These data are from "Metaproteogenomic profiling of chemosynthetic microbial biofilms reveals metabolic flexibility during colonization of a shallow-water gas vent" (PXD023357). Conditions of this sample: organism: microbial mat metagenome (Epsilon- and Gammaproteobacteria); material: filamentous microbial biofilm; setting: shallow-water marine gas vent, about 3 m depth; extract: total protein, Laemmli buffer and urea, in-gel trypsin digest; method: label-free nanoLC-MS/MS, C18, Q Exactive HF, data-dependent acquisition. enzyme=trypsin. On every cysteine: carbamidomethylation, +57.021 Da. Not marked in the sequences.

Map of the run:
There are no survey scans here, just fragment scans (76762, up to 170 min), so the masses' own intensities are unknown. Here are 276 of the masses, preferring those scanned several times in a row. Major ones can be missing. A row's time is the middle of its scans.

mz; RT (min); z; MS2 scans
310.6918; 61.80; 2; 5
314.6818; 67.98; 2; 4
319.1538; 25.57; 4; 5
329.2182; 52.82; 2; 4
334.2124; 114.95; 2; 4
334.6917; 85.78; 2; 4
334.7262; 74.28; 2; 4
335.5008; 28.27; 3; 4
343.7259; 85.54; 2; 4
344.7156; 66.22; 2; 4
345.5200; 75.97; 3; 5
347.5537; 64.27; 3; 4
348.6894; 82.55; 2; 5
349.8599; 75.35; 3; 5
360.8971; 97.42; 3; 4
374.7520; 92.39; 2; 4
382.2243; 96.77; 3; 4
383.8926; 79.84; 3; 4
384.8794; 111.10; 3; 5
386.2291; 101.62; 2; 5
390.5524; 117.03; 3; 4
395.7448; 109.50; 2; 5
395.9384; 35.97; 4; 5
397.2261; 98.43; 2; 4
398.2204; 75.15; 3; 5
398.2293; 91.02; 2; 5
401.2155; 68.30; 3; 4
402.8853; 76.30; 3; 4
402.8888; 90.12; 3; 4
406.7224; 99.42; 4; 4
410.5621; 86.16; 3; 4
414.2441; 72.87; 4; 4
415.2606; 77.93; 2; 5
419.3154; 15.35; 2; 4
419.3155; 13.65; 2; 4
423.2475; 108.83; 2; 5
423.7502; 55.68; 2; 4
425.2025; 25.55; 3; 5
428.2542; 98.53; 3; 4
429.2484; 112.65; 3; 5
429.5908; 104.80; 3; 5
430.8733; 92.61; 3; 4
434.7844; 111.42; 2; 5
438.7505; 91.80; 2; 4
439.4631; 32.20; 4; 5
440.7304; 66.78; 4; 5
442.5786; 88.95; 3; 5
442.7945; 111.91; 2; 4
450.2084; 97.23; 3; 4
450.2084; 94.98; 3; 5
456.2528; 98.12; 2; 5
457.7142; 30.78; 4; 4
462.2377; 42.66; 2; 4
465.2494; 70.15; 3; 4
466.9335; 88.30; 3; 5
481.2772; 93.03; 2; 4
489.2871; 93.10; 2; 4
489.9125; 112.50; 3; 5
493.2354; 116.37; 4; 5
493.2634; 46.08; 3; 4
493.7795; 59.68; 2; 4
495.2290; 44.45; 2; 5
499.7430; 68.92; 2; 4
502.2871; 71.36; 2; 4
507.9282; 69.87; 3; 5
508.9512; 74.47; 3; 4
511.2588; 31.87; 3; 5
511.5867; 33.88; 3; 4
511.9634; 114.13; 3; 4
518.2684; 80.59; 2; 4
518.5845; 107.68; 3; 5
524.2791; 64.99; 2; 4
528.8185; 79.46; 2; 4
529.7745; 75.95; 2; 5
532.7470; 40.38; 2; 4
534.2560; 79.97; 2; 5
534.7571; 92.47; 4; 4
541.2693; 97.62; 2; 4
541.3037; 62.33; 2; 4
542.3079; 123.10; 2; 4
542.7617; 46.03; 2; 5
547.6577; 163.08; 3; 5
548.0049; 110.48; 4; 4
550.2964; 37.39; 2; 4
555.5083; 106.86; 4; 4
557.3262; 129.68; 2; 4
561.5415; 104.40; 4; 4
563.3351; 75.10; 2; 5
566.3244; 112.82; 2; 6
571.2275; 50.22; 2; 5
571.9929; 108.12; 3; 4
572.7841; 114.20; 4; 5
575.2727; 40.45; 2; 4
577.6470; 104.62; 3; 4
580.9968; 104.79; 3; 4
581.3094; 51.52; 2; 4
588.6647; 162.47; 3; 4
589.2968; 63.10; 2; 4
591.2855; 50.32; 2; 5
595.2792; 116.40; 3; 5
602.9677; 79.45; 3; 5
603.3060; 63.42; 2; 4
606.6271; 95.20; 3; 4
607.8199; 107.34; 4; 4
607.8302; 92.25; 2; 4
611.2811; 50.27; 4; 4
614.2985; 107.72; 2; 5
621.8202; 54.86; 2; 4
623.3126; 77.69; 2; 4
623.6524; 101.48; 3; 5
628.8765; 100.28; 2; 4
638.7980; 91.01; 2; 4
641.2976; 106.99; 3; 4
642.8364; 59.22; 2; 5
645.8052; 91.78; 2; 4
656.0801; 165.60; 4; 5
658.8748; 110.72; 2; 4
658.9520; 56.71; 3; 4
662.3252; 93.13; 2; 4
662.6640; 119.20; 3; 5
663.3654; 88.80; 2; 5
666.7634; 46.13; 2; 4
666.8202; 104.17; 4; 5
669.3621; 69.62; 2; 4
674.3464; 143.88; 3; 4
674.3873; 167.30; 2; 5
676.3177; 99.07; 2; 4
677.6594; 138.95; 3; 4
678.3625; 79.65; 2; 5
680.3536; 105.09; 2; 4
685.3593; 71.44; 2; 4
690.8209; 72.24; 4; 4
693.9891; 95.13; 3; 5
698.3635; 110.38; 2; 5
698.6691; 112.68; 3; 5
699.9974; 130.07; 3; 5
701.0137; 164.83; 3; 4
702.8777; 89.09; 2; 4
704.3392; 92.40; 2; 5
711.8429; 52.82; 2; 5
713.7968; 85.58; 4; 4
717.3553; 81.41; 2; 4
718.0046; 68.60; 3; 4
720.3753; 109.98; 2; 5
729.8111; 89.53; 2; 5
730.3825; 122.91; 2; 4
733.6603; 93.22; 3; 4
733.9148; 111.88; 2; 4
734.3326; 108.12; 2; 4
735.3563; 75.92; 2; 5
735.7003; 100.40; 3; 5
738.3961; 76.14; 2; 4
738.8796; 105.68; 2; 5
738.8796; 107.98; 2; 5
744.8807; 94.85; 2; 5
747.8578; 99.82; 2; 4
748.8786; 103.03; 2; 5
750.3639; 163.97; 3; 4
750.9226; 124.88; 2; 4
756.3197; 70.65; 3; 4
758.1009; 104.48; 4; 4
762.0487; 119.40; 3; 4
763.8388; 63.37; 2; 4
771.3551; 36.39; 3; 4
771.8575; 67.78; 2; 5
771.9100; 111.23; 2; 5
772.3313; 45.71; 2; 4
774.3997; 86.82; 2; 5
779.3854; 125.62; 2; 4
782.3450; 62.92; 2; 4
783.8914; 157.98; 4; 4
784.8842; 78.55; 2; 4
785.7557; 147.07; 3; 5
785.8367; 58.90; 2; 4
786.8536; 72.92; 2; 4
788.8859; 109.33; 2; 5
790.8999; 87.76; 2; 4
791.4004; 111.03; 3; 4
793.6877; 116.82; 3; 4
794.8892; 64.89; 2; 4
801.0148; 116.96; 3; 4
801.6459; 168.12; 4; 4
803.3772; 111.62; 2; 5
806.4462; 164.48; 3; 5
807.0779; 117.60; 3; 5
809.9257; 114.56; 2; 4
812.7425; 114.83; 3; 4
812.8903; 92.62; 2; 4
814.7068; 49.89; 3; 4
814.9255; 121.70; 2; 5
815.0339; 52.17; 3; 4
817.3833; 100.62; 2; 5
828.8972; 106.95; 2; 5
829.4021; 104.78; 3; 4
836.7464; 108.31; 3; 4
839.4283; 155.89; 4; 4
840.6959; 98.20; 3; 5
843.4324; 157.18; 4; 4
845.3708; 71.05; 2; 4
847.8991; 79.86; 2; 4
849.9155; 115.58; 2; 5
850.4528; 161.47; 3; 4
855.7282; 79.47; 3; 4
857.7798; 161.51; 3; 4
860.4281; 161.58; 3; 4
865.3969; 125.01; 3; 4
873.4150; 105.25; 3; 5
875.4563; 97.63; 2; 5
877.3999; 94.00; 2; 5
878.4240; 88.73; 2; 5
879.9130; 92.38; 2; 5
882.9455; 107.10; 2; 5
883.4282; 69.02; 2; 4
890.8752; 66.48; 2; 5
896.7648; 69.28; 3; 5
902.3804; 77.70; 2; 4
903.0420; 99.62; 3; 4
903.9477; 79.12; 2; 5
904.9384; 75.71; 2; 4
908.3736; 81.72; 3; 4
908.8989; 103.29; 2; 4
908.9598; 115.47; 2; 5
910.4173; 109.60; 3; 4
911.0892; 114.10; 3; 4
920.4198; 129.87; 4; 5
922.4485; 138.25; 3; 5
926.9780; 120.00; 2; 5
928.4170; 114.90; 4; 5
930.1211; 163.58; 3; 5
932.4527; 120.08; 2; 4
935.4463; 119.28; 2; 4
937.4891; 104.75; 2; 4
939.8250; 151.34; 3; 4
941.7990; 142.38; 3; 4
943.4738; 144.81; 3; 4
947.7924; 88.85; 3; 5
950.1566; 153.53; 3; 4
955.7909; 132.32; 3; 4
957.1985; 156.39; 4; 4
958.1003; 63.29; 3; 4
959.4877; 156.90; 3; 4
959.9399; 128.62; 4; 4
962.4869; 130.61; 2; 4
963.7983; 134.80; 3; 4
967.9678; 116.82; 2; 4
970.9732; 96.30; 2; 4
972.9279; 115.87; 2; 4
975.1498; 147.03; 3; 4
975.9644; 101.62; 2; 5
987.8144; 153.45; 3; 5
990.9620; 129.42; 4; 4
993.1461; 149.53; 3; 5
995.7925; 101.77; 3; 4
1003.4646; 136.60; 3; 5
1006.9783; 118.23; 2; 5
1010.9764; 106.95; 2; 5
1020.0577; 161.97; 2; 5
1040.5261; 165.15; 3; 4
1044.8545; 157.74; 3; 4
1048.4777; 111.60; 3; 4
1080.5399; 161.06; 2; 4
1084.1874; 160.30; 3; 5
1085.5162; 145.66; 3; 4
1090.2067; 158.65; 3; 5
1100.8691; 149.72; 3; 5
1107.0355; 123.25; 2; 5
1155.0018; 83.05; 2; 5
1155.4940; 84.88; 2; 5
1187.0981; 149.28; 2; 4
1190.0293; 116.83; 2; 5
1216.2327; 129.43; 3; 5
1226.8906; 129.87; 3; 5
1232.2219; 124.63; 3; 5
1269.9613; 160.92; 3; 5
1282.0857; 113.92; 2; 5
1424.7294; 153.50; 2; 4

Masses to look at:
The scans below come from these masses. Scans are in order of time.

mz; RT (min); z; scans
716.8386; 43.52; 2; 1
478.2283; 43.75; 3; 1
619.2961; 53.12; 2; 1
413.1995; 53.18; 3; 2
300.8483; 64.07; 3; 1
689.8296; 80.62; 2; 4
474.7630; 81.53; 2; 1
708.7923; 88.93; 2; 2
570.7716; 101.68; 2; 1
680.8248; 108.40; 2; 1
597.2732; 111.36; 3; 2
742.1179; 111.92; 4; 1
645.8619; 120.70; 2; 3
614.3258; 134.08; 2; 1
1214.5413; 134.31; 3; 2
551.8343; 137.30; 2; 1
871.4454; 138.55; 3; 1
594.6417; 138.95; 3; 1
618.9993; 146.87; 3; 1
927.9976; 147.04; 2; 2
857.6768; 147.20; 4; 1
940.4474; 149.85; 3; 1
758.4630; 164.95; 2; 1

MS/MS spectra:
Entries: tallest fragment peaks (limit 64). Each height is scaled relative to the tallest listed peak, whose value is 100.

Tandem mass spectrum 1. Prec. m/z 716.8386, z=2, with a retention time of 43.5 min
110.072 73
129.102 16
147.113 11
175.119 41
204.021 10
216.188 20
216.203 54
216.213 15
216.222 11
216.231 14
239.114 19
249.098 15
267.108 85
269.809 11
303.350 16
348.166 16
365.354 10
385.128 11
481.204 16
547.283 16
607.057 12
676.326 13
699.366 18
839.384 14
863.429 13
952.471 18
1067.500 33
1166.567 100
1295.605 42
Marked peaks: 175.119 -> y1, 547.283 -> y4, 676.326 -> y5, 839.384 -> y6, 952.471 -> y7, 1067.500 -> y8, 1166.567 -> y9, 1295.605 -> y10, 267.108 -> b2, 481.204 -> b4, 249.098 -> b2-H2O, 348.166 -> b3-H2O, 239.114 -> a2, 110.072 -> immonium H
Call: HEVDLYEKEDR
Reliability: very high, 99%

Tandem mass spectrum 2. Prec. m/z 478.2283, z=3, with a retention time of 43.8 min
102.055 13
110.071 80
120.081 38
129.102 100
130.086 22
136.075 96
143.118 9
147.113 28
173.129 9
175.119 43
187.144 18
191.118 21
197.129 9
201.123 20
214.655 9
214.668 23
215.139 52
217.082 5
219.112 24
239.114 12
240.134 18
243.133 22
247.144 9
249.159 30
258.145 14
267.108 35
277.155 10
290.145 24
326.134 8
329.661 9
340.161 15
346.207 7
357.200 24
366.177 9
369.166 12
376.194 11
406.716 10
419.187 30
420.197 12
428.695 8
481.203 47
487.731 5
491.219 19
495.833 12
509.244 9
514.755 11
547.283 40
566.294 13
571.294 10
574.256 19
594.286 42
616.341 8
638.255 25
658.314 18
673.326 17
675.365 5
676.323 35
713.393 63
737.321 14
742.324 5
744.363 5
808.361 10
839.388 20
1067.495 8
Same neutral mass as scan 1, at another charge and at about the same time. The peaks in common include that scan's b2, b4, y1, y4, y5, y6 and y8.
Marked peaks: 175.119 -> y1, 290.145 -> y2, 419.187 -> y3, 547.283 -> y4, 676.323 -> y5, 839.388 -> y6, 420.197 -> y6++, 1067.495 -> y8, 267.108 -> b2, 366.177 -> b3, 481.203 -> b4, 594.286 -> b5, 658.314 -> y5-H2O, 329.661 -> y5-H2O++, 239.114 -> a2, 566.294 -> a5, 102.055 -> immonium E, 110.071 -> immonium H, 136.075 -> immonium Y
Call: HEVDLYEKEDR
Reliability: very high, 99%

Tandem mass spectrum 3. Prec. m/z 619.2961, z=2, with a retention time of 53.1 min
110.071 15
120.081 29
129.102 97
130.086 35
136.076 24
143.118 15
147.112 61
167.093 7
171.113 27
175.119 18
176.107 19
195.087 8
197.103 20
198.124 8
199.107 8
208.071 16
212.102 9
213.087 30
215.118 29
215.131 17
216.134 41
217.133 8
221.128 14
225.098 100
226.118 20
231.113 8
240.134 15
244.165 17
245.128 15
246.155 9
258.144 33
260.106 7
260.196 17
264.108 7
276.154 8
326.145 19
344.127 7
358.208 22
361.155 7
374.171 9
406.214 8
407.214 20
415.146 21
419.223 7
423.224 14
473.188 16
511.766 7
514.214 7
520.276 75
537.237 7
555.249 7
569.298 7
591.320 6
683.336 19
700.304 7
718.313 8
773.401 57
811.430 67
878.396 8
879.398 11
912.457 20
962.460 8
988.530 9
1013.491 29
Marked peaks: 147.112 -> y1, 276.154 -> y2, 423.224 -> y3, 520.276 -> y4, 683.336 -> y5, 1013.491 -> y8, 225.098 -> b2, 326.145 -> b3, 555.249 -> b5, 718.313 -> b6, 129.102 -> y1-H2O, 130.086 -> y1-NH3, 258.144 -> y2-H2O, 537.237 -> b5-H2O, 700.304 -> b6-H2O, 197.103 -> a2, 217.133 -> internal-PF-CO, 245.128 -> internal-PF, 374.171 -> internal-PFE, 110.071 -> immonium H, 120.081 -> immonium F, 136.076 -> immonium Y
Call: SHTTQYPFEK
Reliability: very high, 99%

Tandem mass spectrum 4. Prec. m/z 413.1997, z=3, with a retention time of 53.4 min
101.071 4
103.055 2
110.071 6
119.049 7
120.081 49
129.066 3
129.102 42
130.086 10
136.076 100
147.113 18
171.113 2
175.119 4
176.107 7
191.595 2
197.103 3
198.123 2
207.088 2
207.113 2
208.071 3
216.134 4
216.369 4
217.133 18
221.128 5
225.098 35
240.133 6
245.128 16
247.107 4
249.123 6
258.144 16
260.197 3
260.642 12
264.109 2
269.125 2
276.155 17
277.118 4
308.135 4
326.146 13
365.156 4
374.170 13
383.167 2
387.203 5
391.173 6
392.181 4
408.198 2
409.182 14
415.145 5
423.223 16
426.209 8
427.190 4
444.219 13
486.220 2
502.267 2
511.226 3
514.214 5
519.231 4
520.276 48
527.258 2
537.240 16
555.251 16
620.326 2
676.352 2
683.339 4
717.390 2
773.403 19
Same neutral mass as scan 3, in a different charge state and at about the same time. The peaks in common include that scan's b2, b3, b5, y1, y2, y3, y4 and y5.
Marked peaks: 147.113 -> y1, 276.155 -> y2, 423.223 -> y3, 520.276 -> y4, 260.642 -> y4++, 683.339 -> y5, 225.098 -> b2, 326.146 -> b3, 427.190 -> b4, 555.251 -> b5, 129.102 -> y1-H2O, 130.086 -> y1-NH3, 258.144 -> y2-H2O, 502.267 -> y4-H2O, 207.088 -> b2-H2O, 308.135 -> b3-H2O, 409.182 -> b4-H2O, 537.240 -> b5-H2O, 269.125 -> b5-H2O++, 197.103 -> a2, 527.258 -> a5, 217.133 -> internal-PF-CO, 245.128 -> internal-PF, 249.123 -> internal-FE-CO, 277.118 -> internal-FE, 374.170 -> internal-PFE, 101.071 -> immonium Q, 110.071 -> immonium H, 120.081 -> immonium F, 136.076 -> immonium Y
Call: SHTTQYPFEK
Reliability: very high, 99%

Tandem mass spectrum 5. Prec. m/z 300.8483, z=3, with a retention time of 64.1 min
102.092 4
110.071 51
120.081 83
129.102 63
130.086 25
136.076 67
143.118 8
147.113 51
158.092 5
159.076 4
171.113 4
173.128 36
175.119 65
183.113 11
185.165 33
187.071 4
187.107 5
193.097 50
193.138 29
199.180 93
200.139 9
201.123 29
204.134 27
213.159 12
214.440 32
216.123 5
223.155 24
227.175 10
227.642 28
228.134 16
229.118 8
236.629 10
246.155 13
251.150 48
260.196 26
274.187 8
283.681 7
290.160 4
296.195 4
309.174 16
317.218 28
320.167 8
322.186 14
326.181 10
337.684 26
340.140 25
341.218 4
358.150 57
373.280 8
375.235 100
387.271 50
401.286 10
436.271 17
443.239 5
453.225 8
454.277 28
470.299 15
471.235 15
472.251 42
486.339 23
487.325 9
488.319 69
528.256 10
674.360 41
Marked peaks: 147.113 -> y1, 204.134 -> y2, 317.218 -> y3, 454.277 -> y4, 227.642 -> y4++, 309.174 -> y5++, 674.360 -> y6, 337.684 -> y6++, 227.175 -> b2, 129.102 -> y1-H2O, 130.086 -> y1-NH3, 187.107 -> y2-NH3, 199.180 -> a2, 358.150 -> internal-GYH, 471.235 -> internal-IGYH, 110.071 -> immonium H, 136.076 -> immonium Y
Call: LIGYHLGK
Reliability: very high, 99%

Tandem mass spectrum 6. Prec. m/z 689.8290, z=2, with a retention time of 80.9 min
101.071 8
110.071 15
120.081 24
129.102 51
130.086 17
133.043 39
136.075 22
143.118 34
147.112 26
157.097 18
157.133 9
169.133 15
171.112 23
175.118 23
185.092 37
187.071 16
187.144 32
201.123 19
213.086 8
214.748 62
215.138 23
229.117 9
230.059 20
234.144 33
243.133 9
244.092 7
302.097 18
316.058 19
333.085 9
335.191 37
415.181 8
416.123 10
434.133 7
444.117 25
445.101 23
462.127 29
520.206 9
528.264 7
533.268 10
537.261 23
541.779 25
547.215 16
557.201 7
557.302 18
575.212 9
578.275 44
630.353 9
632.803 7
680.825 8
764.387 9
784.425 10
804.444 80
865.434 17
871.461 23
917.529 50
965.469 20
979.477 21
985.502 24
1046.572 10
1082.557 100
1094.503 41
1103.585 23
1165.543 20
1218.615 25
Marked peaks: 147.112 -> y1, 234.144 -> y2, 335.191 -> y3, 578.275 -> y5, 804.444 -> y7, 917.529 -> y8, 1046.572 -> y9, 1103.585 -> y10, 1218.615 -> y11, 333.085 -> b3, 462.127 -> b4, 575.212 -> b5, 129.102 -> y1-H2O, 130.086 -> y1-NH3, 316.058 -> b3-NH3, 444.117 -> b4-H2O, 445.101 -> b4-NH3, 557.201 -> b5-H2O, 133.043 -> a1, 434.133 -> a4, 547.215 -> a5, 680.825 -> precursor-H2O++, 302.097 -> internal-N(deam)GE, 415.181 -> internal-N(deam)GEI
Call: CN(deam)GEILLNETSK
Reliability: very high, 99%

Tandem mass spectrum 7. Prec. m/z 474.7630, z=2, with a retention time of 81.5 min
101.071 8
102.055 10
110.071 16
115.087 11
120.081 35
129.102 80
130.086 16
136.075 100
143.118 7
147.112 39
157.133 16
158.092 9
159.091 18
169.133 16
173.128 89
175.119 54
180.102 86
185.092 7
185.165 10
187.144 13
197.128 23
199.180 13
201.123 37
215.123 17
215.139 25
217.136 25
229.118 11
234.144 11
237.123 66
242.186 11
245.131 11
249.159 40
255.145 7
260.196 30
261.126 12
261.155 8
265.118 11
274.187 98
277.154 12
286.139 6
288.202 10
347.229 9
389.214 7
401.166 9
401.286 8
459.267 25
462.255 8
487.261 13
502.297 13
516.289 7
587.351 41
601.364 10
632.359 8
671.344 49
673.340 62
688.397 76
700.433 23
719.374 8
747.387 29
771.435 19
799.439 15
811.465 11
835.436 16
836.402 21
Marked peaks: 175.119 -> y1, 274.187 -> y2, 389.214 -> y3, 502.297 -> y4, 601.364 -> y5, 688.397 -> y6, 835.436 -> y7, 261.126 -> b2, 158.092 -> y1-NH3, 771.435 -> y7-CH4SO, 197.128 -> b2-CH4SO
Call: IM(ox)SVLDVR
Reliability: very high, 98%

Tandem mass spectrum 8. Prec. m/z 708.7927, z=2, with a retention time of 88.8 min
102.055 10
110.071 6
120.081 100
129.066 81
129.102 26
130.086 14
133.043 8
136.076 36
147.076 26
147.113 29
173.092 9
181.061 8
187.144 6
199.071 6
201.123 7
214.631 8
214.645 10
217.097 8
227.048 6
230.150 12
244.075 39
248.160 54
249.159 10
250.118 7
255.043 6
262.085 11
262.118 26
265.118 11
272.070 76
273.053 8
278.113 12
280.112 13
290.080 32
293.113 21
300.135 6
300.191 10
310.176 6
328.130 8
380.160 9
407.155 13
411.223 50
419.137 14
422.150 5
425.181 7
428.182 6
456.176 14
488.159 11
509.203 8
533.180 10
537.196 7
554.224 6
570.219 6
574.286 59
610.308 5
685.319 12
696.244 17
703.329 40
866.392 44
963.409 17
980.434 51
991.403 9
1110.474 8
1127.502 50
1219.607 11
Marked peaks: 147.113 -> y1, 248.160 -> y2, 411.223 -> y3, 574.286 -> y4, 703.329 -> y5, 866.392 -> y6, 980.434 -> y7, 1127.502 -> y8, 290.080 -> b2, 129.102 -> y1-H2O, 130.086 -> y1-NH3, 230.150 -> y2-H2O, 685.319 -> y5-H2O, 963.409 -> y7-NH3, 1110.474 -> y8-NH3, 272.070 -> b2-H2O, 419.137 -> b3-H2O, 533.180 -> b4-H2O, 696.244 -> b5-H2O, 102.055 -> a1, 262.085 -> a2, 250.118 -> internal-NY-CO, 262.118 -> internal-FN, 265.118 -> internal-YT, 278.113 -> internal-NY, 293.113 -> internal-YE, 407.155 -> internal-NYE, 422.150 -> internal-CFN, 425.181 -> internal-FNY, 428.182 -> internal-YYT, 456.176 -> internal-YEY, 554.224 -> internal-FNYE, 570.219 -> internal-NYEY, 120.081 -> immonium F, 133.043 -> immonium C(cam), 136.076 -> immonium Y
Call: ECFNYEYYTK
Reliability: very high, 99%

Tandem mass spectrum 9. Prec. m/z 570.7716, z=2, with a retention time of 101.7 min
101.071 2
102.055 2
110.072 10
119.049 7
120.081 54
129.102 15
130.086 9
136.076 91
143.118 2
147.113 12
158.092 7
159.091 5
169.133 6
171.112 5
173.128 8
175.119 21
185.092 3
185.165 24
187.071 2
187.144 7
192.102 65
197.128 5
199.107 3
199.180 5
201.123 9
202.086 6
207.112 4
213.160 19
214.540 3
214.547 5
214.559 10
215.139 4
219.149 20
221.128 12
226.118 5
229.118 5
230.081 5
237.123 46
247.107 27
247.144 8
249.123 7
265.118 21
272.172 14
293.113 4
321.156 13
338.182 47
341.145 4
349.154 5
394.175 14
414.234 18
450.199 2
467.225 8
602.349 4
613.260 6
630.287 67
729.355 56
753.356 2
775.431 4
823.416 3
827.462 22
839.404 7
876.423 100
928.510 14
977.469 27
Marked peaks: 175.119 -> y1, 338.182 -> y2, 467.225 -> y3, 630.287 -> y4, 729.355 -> y5, 876.423 -> y6, 977.469 -> y7, 265.118 -> b2, 158.092 -> y1-NH3, 321.156 -> y2-NH3, 450.199 -> y3-NH3, 613.260 -> y4-NH3, 247.107 -> b2-H2O, 394.175 -> b3-H2O, 237.123 -> a2, 219.149 -> internal-FV-CO, 221.128 -> internal-TF-CO, 247.144 -> internal-FV, 249.123 -> internal-TF, 293.113 -> internal-YE, 102.055 -> immonium E, 120.081 -> immonium F, 136.076 -> immonium Y
Call: YTFVYEYR
Reliability: very high, 99%

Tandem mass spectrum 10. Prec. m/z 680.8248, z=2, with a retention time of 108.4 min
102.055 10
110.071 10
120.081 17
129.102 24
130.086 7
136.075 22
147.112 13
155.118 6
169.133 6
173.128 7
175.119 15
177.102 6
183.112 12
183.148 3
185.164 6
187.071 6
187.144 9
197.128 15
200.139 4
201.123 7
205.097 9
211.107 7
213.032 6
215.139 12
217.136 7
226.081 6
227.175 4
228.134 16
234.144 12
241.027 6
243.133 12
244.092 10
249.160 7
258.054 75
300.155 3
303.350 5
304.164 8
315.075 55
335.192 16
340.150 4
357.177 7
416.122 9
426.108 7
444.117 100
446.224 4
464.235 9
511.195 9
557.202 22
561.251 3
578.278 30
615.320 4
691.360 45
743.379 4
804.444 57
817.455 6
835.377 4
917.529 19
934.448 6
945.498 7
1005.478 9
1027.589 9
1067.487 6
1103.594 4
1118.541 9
Against scan 6, this peptide measures about 18.01 Da lighter. Shared peaks include scan 6's y1, y2, y3, y5, y7, y8 and y10. Shifted by that mass: that scan's b3 to 315.075, b4 to 444.117, b5 to 557.202.
Marked peaks: 147.112 -> y1, 234.144 -> y2, 335.192 -> y3, 464.235 -> y4, 578.278 -> y5, 691.360 -> y6, 804.444 -> y7, 917.529 -> y8, 1103.594 -> y10, 258.054 -> b2, 315.075 -> b3, 444.117 -> b4, 557.202 -> b5, 129.102 -> y1-H2O, 130.086 -> y1-NH3, 446.224 -> y4-H2O, 561.251 -> y5-NH3, 241.027 -> b2-NH3, 426.108 -> b4-H2O, 416.122 -> a4, 187.071 -> internal-GE, 200.139 -> internal-LN-CO, 215.139 -> internal-EI-CO, 226.081 -> internal-NE-H2O, 227.175 -> internal-IL, 228.134 -> internal-LN, 243.133 -> internal-EI, 244.092 -> internal-NE, 300.155 -> internal-GEI, 357.177 -> internal-LNE, 102.055 -> immonium E
Call: CN(-nh3)GEILLNETSK
Reliability: high, 90%

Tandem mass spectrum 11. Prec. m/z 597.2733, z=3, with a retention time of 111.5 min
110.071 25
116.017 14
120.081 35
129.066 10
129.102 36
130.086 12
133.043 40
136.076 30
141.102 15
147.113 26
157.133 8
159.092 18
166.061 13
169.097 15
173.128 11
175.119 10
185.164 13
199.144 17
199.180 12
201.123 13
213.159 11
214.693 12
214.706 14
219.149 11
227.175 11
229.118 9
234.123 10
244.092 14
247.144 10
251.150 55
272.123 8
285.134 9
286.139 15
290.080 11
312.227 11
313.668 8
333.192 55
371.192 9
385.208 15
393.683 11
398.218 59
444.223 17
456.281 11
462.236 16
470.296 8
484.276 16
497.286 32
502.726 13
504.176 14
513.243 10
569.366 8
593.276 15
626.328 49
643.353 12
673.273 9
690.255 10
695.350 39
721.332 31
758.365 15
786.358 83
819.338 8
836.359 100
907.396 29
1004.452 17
Marked peaks: 147.113 -> y1, 333.192 -> y2, 462.236 -> y3, 593.276 -> y4, 721.332 -> y6, 836.359 -> y7, 907.396 -> y8, 1004.452 -> y9, 502.726 -> y9++, 251.150 -> b2, 398.218 -> b3, 497.286 -> b4, 626.328 -> b5, 313.668 -> b5++, 786.358 -> b6, 393.683 -> b6++, 129.102 -> y1-H2O, 130.086 -> y1-NH3, 444.223 -> y3-H2O, 819.338 -> y7-NH3, 758.365 -> a6, 129.066 -> internal-GA, 141.102 -> internal-PA-CO, 169.097 -> internal-PA, 201.123 -> internal-VE-CO, 219.149 -> internal-FV-CO, 229.118 -> internal-VE, 244.092 -> internal-AN(deam)G, 247.144 -> internal-FV, 285.134 -> internal-HF, 290.080 -> internal-EC, 513.243 -> internal-HFVE, 110.071 -> immonium H, 120.081 -> immonium F, 133.043 -> immonium C(cam), 159.092 -> immonium W
Call: IHFVECPAN(deam)GAMEWK
Reliability: very high, 99%

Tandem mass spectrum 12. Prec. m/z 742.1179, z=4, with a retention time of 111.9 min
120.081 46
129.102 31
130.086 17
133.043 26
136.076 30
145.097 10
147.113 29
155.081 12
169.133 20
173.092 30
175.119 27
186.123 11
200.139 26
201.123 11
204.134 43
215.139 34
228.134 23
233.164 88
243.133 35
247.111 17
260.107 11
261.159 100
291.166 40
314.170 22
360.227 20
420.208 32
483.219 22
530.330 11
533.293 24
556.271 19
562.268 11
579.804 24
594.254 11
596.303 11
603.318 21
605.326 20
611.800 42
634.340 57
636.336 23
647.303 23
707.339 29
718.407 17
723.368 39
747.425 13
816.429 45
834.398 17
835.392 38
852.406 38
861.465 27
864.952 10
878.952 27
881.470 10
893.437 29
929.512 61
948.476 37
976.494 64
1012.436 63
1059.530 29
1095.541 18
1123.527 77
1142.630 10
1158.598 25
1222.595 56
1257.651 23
Marked peaks: 147.113 -> y1, 204.134 -> y2, 636.336 -> y6, 723.368 -> y7, 852.406 -> y8, 1012.436 -> y9, 243.133 -> b2, 314.170 -> b3, 878.952 -> b17++, 834.398 -> b24+++, 129.102 -> y1-H2O, 130.086 -> y1-NH3, 186.123 -> y2-H2O, 835.392 -> y8-NH3, 420.208 -> b8-NH3++, 215.139 -> a2, 120.081 -> immonium F, 133.043 -> immonium C(cam)
Call: IEAVQ(deam)KEGETSKADIVGPVCESGDFLGK isolated at M+1
Reliability: high, 90%

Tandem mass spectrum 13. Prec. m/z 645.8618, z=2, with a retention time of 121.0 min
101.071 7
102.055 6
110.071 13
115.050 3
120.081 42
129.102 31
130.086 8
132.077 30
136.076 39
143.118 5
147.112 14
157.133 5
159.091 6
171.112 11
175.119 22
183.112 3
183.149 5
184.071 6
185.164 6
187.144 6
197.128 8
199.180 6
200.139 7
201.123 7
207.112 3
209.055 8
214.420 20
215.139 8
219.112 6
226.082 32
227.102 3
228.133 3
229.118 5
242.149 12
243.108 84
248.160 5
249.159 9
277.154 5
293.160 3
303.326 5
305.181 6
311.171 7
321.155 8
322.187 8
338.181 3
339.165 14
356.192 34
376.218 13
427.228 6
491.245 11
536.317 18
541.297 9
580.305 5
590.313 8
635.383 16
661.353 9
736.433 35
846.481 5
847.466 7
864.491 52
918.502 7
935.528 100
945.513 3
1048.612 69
Marked peaks: 175.119 -> y1, 322.187 -> y2, 536.317 -> y4, 635.383 -> y5, 736.433 -> y6, 864.491 -> y7, 935.528 -> y8, 1048.612 -> y9, 243.108 -> b2, 356.192 -> b3, 427.228 -> b4, 846.481 -> y7-H2O, 847.466 -> y7-NH3, 918.502 -> y8-NH3, 226.082 -> b2-NH3, 338.181 -> b3-H2O, 339.165 -> b3-NH3, 183.112 -> internal-TV-H2O, 187.144 -> internal-TI-CO, 197.128 -> internal-TI-H2O, 201.123 -> internal-TV, 215.139 -> internal-TI, 242.149 -> internal-QL, 101.071 -> immonium Q, 120.081 -> immonium F
Call: NQLAQTVTIFR
Reliability: very high, 99%

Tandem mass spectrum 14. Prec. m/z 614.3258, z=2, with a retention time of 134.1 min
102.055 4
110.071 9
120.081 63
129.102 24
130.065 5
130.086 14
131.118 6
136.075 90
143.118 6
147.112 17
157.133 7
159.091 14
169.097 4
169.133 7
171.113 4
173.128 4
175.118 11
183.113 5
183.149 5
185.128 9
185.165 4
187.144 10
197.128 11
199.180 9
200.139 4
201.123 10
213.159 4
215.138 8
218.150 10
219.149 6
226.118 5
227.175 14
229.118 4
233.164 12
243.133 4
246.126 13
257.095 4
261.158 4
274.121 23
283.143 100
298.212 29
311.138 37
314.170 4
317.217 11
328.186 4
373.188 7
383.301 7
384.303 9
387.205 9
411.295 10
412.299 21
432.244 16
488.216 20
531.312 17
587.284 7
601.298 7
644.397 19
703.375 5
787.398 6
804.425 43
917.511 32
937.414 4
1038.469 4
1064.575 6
Marked peaks: 147.112 -> y1, 218.150 -> y2, 317.217 -> y3, 432.244 -> y4, 531.312 -> y5, 644.397 -> y6, 804.425 -> y7, 917.511 -> y8, 1064.575 -> y9, 311.138 -> b2, 129.102 -> y1-H2O, 130.086 -> y1-NH3, 200.139 -> y2-H2O, 201.123 -> y2-NH3, 787.398 -> y7-NH3, 283.143 -> a2, 143.118 -> internal-VA-CO, 171.113 -> internal-VA, 185.165 -> internal-IV-CO, 213.159 -> internal-IV, 233.164 -> internal-FI-CO, 246.126 -> internal-IC-CO, 261.158 -> internal-FI, 274.121 -> internal-IC, 314.170 -> internal-VDV, 328.186 -> internal-IVD, 373.188 -> internal-CIV, 387.205 -> internal-ICI, 488.216 -> internal-CIVD, 120.081 -> immonium F, 136.075 -> immonium Y
Call: YFICIVDVAK
Reliability: very high, 99%

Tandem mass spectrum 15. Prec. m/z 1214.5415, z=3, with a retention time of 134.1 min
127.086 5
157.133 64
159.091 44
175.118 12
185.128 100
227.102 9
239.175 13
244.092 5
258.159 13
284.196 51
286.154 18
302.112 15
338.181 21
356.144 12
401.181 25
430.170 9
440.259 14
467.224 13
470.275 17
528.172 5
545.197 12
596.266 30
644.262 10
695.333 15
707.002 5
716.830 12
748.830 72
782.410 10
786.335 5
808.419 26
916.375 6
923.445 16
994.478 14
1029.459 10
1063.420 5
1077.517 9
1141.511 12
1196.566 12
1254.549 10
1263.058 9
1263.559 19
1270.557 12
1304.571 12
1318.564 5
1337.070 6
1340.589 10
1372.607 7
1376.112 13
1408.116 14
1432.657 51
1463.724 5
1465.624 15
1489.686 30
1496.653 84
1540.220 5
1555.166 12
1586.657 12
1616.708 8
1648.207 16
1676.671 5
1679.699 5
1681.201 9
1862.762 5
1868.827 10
Marked peaks: 175.118 -> y1, 338.181 -> y2, 467.224 -> y3, 596.266 -> y4, 1270.557 -> y10, 1496.653 -> y12, 748.830 -> y12++, 1263.058 -> y21++, 1586.657 -> y27++, 1679.699 -> y28++, 185.128 -> b2, 284.196 -> b3, 470.275 -> b4, 1254.549 -> y21-NH3++, 157.133 -> a2, 227.102 -> internal-PE, 244.092 -> internal-DQ, 258.159 -> internal-VW-CO, 286.154 -> internal-VW, 302.112 -> internal-WD, 401.181 -> internal-VWD, 430.170 -> internal-WDQ, 545.197 -> internal-WDQD, 159.091 -> immonium W, 1263.559 -> y21++ M+1
Call: AIVWDQDAAM(ox)GSNYHVEEIPEDMVEISET(fo)YR
Reliability: low, 40%
Could also be: another sequence or form [low, 60%]

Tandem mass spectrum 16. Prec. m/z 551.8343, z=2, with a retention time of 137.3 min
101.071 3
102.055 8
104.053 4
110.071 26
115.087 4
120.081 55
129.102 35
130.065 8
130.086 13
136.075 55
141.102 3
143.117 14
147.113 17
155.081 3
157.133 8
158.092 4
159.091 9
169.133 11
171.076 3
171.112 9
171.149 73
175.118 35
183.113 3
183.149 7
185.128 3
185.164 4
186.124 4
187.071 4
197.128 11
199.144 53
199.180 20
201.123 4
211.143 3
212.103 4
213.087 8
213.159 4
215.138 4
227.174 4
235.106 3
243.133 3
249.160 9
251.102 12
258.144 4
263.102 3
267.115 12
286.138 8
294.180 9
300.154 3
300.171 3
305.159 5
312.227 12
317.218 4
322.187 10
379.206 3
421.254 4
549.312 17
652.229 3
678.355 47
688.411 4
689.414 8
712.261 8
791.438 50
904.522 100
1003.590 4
Marked peaks: 175.118 -> y1, 322.187 -> y2, 421.254 -> y3, 549.312 -> y4, 678.355 -> y5, 791.438 -> y6, 904.522 -> y7, 1003.590 -> y8, 199.144 -> b2, 312.227 -> b3, 158.092 -> y1-NH3, 305.159 -> y2-NH3, 171.149 -> a2, 185.164 -> internal-VL-CO, 199.180 -> internal-LL-CO, 213.159 -> internal-VL, 215.138 -> internal-LE-CO, 227.174 -> internal-LL, 243.133 -> internal-LE, 101.071 -> immonium Q, 102.055 -> immonium E, 120.081 -> immonium F
Call: VVLLEQVFR
Reliability: very high, 99%

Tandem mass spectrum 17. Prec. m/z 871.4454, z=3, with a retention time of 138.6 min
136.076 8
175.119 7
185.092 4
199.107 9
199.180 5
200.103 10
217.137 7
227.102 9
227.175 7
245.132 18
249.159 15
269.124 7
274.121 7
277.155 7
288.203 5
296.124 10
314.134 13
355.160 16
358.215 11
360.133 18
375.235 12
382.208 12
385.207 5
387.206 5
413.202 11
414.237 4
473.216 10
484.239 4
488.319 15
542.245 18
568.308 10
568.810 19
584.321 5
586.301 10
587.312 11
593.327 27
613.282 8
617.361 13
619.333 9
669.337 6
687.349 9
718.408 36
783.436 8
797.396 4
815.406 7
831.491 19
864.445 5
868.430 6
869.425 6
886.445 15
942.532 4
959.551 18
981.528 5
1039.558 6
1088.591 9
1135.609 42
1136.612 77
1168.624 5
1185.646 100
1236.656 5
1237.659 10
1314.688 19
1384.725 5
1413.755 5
Marked peaks: 175.119 -> y1, 288.203 -> y2, 375.235 -> y3, 488.319 -> y4, 617.361 -> y5, 718.408 -> y6, 831.491 -> y7, 959.551 -> y8, 1088.591 -> y9, 1185.646 -> y10, 593.327 -> y10++, 1314.688 -> y11, 1413.755 -> y12, 200.103 -> b2, 360.133 -> b3, 473.216 -> b4, 586.301 -> b5, 687.349 -> b6, 815.406 -> b7, 886.445 -> b8, 942.532 -> y8-NH3, 1168.624 -> y10-NH3, 584.321 -> y10-H2O++, 669.337 -> b6-H2O, 797.396 -> b7-H2O, 868.430 -> b8-H2O, 869.425 -> b8-NH3, 185.092 -> internal-PS, 199.107 -> internal-EP-CO, 199.180 -> internal-IL-CO, 227.102 -> internal-EP, 227.175 -> internal-IL, 274.121 -> internal-CI, 296.124 -> internal-PSE-H2O, 314.134 -> internal-PSE, 355.160 -> internal-PEQ, 387.206 -> internal-CIL, 413.202 -> internal-PSEV, 414.237 -> internal-LTQA, 542.245 -> internal-PSEVE
Call: AQCILTQAPSEVEPEQLTELSLR
Reliability: very high, 99%
Probably co-isolated: MLLFTPGPTPVPESVR (2+), giving 245.132 -> b2, 358.215 -> b3, 587.312 -> y5, 783.436 -> y7, 981.528 -> y9, 1135.609 -> y11, 1236.656 -> y12

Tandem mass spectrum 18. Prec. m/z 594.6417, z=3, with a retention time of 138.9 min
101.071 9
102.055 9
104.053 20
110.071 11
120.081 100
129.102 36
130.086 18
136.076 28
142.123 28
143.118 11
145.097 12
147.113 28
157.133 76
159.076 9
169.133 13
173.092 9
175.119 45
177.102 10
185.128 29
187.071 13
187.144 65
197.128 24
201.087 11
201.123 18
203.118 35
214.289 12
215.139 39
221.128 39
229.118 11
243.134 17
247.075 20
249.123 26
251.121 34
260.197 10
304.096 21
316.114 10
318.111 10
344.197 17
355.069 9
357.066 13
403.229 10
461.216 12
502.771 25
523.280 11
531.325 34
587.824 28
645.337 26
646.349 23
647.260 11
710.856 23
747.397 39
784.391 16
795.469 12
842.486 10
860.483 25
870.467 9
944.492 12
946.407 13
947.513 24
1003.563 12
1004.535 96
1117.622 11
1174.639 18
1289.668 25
Marked peaks: 175.119 -> y1, 403.229 -> y3, 531.325 -> y4, 646.349 -> y5, 747.397 -> y6, 860.483 -> y7, 947.513 -> y8, 1004.535 -> y9, 502.771 -> y9++, 1117.622 -> y10, 1174.639 -> y11, 587.824 -> y11++, 1289.668 -> y12, 645.337 -> y12++, 710.856 -> y13++, 784.391 -> y14++, 215.139 -> b2, 197.128 -> b2-H2O, 344.197 -> b3-H2O, 187.144 -> a2, 201.123 -> internal-SL, 221.128 -> internal-TF-CO, 229.118 -> internal-ID, 247.075 -> internal-MD, 249.123 -> internal-TF, 304.096 -> internal-MDG, 104.053 -> immonium M, 120.081 -> immonium F
Call: ITFMDGLGSLTDKIDR
Reliability: very high, 99%

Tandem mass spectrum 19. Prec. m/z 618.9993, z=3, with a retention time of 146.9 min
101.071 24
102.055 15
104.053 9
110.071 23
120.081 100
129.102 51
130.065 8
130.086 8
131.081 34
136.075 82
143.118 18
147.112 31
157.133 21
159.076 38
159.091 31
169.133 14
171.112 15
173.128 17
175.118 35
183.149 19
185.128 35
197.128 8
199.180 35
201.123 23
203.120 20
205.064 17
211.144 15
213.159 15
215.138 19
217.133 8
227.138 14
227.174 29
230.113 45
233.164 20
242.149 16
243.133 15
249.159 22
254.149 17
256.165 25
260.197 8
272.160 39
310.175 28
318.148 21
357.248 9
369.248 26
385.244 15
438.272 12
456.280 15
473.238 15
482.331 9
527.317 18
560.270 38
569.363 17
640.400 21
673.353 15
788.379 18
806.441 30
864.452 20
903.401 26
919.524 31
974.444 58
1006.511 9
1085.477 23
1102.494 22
Marked peaks: -
Call: unassigned

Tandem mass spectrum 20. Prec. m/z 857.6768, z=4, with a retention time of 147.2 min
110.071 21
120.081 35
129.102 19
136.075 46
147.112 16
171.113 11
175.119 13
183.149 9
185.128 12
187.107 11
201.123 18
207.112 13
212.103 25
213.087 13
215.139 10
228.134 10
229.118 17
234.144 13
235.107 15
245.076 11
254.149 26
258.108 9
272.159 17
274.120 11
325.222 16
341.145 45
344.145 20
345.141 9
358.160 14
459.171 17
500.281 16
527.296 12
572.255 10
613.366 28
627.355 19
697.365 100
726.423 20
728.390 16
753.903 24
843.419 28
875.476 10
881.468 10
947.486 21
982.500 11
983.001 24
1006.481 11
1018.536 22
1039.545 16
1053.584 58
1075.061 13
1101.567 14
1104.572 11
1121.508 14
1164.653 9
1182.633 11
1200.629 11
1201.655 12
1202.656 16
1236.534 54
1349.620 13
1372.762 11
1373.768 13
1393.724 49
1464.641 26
Marked peaks: 175.119 -> y1, 627.355 -> y5, 726.423 -> y6, 1053.584 -> y9, 527.296 -> y9++, 1182.633 -> y10, 1393.724 -> y12, 697.365 -> y12++, 753.903 -> y13++, 500.281 -> b4, 613.366 -> b5, 728.390 -> b6, 843.419 -> b7, 1006.481 -> b8, 1121.508 -> b9, 1236.534 -> b10, 1349.620 -> b11, 1464.641 -> b12, 201.123 -> internal-VT, 212.103 -> internal-PN, 215.139 -> internal-TI, 229.118 -> internal-ID, 245.076 -> internal-ED, 341.145 -> internal-PNE, 344.145 -> internal-IDD, 358.160 -> internal-EDL, 459.171 -> internal-DDID, 110.071 -> immonium H, 136.075 -> immonium Y
Call: RTEIIDDYDDIDVEDLIPNEPMVVTITHR isolated at M+1
Reliability: very high, 99%

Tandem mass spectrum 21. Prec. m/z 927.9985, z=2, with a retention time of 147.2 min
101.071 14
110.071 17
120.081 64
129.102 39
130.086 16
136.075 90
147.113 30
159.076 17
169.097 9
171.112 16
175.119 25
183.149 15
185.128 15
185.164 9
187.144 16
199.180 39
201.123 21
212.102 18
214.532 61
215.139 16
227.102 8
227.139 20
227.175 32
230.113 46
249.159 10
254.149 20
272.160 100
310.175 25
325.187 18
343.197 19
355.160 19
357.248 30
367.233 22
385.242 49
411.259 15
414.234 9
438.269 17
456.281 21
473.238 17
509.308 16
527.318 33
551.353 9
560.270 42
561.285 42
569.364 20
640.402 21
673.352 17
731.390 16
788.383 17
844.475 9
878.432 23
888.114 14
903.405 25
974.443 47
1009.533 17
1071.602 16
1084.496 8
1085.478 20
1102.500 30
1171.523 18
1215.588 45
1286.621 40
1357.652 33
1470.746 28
Marked peaks: -
Call: no confident match

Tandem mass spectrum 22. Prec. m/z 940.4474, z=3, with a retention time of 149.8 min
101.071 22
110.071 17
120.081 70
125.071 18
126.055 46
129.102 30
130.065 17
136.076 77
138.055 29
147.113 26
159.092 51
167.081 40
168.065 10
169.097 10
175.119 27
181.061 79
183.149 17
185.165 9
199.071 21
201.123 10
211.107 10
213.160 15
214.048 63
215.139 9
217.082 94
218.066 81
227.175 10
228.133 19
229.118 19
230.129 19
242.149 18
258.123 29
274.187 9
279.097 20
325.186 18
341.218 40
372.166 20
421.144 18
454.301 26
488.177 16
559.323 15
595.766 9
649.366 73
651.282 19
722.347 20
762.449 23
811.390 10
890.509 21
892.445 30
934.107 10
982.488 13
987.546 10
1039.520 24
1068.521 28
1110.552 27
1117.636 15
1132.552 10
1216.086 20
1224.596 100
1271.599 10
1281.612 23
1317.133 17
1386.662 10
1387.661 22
Marked peaks: 175.119 -> y1, 722.347 -> y6, 892.445 -> y8, 1039.520 -> y9, 1110.552 -> y10, 1386.662 -> y12, 982.488 -> y17++, 1271.599 -> y22++, 595.766 -> b10++, 258.123 -> b2-H2O, 372.166 -> b3-H2O, 488.177 -> b4-NH3, 651.282 -> b11-NH3++, 101.071 -> a1, 934.107 -> precursor-NH3+++, 110.071 -> immonium H, 120.081 -> immonium F, 136.076 -> immonium Y, 1387.661 -> y12 M+1
Call: QFNDFSDKAHQIFEAFGLYASPER isolated at M+2
Reliability: high, 90%

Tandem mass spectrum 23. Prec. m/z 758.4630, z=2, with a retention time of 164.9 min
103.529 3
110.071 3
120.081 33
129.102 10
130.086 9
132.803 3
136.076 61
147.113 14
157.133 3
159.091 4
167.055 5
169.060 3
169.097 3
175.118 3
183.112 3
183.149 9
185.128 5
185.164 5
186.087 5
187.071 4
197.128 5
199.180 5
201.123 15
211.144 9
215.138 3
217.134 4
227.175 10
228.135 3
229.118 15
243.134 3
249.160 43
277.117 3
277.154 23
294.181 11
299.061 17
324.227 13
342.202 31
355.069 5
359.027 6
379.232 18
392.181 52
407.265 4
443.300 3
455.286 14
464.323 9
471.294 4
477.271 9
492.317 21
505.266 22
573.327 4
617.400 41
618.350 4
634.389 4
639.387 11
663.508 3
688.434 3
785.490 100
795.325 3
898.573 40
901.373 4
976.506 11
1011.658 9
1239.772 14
Marked peaks: 147.113 -> y1, 294.181 -> y2, 407.265 -> y3, 617.400 -> y5, 688.434 -> y6, 785.490 -> y7, 898.573 -> y8, 1011.658 -> y9, 1239.772 -> y11, 277.154 -> b2, 392.181 -> b3, 505.266 -> b4, 618.350 -> b5, 129.102 -> y1-H2O, 130.086 -> y1-NH3, 249.160 -> a2, 477.271 -> a4, 169.097 -> internal-PA, 183.149 -> internal-IP-CO, 199.180 -> internal-LL-CO, 201.123 -> internal-ID-CO, 211.144 -> internal-IP, 227.175 -> internal-LL, 229.118 -> internal-ID, 324.227 -> internal-LIP, 342.202 -> internal-IDL, 379.232 -> internal-IPAP, 455.286 -> internal-IDLL, 471.294 -> internal-PLLF, 492.317 -> internal-PAPLL, 639.387 -> internal-PAPLLF, 120.081 -> immonium F, 136.076 -> immonium Y
Call: YIDLLIPAPLLFK
Reliability: very high, 99%

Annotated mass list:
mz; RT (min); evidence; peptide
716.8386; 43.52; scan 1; HEVDLYEKEDR
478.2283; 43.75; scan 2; HEVDLYEKEDR
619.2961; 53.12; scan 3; SHTTQYPFEK
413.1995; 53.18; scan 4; SHTTQYPFEK
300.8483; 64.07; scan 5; LIGYHLGK
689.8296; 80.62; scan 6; CN(deam)GEILLNETSK
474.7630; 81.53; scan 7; IM(ox)SVLDVR
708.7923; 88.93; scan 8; ECFNYEYYTK
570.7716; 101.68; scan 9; YTFVYEYR
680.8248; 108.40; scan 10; CN(-nh3)GEILLNETSK
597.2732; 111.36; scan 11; IHFVECPAN(deam)GAMEWK
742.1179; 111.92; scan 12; IEAVQ(deam)KEGETSKADIVGPVCESGDFLGK isolated at M+1
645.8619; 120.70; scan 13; NQLAQTVTIFR
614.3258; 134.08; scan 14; YFICIVDVAK
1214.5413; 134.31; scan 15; AIVWDQDAAM(ox)GSNYHVEEIPEDMVEISET(fo)YR (only a guess)
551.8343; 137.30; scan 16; VVLLEQVFR
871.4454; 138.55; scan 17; AQCILTQAPSEVEPEQLTELSLR
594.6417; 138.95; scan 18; ITFMDGLGSLTDKIDR
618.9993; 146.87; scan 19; unknown
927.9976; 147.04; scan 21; unknown
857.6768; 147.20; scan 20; RTEIIDDYDDIDVEDLIPNEPMVVTITHR isolated at M+1
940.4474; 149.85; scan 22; QFNDFSDKAHQIFEAFGLYASPER isolated at M+2
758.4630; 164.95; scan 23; YIDLLIPAPLLFK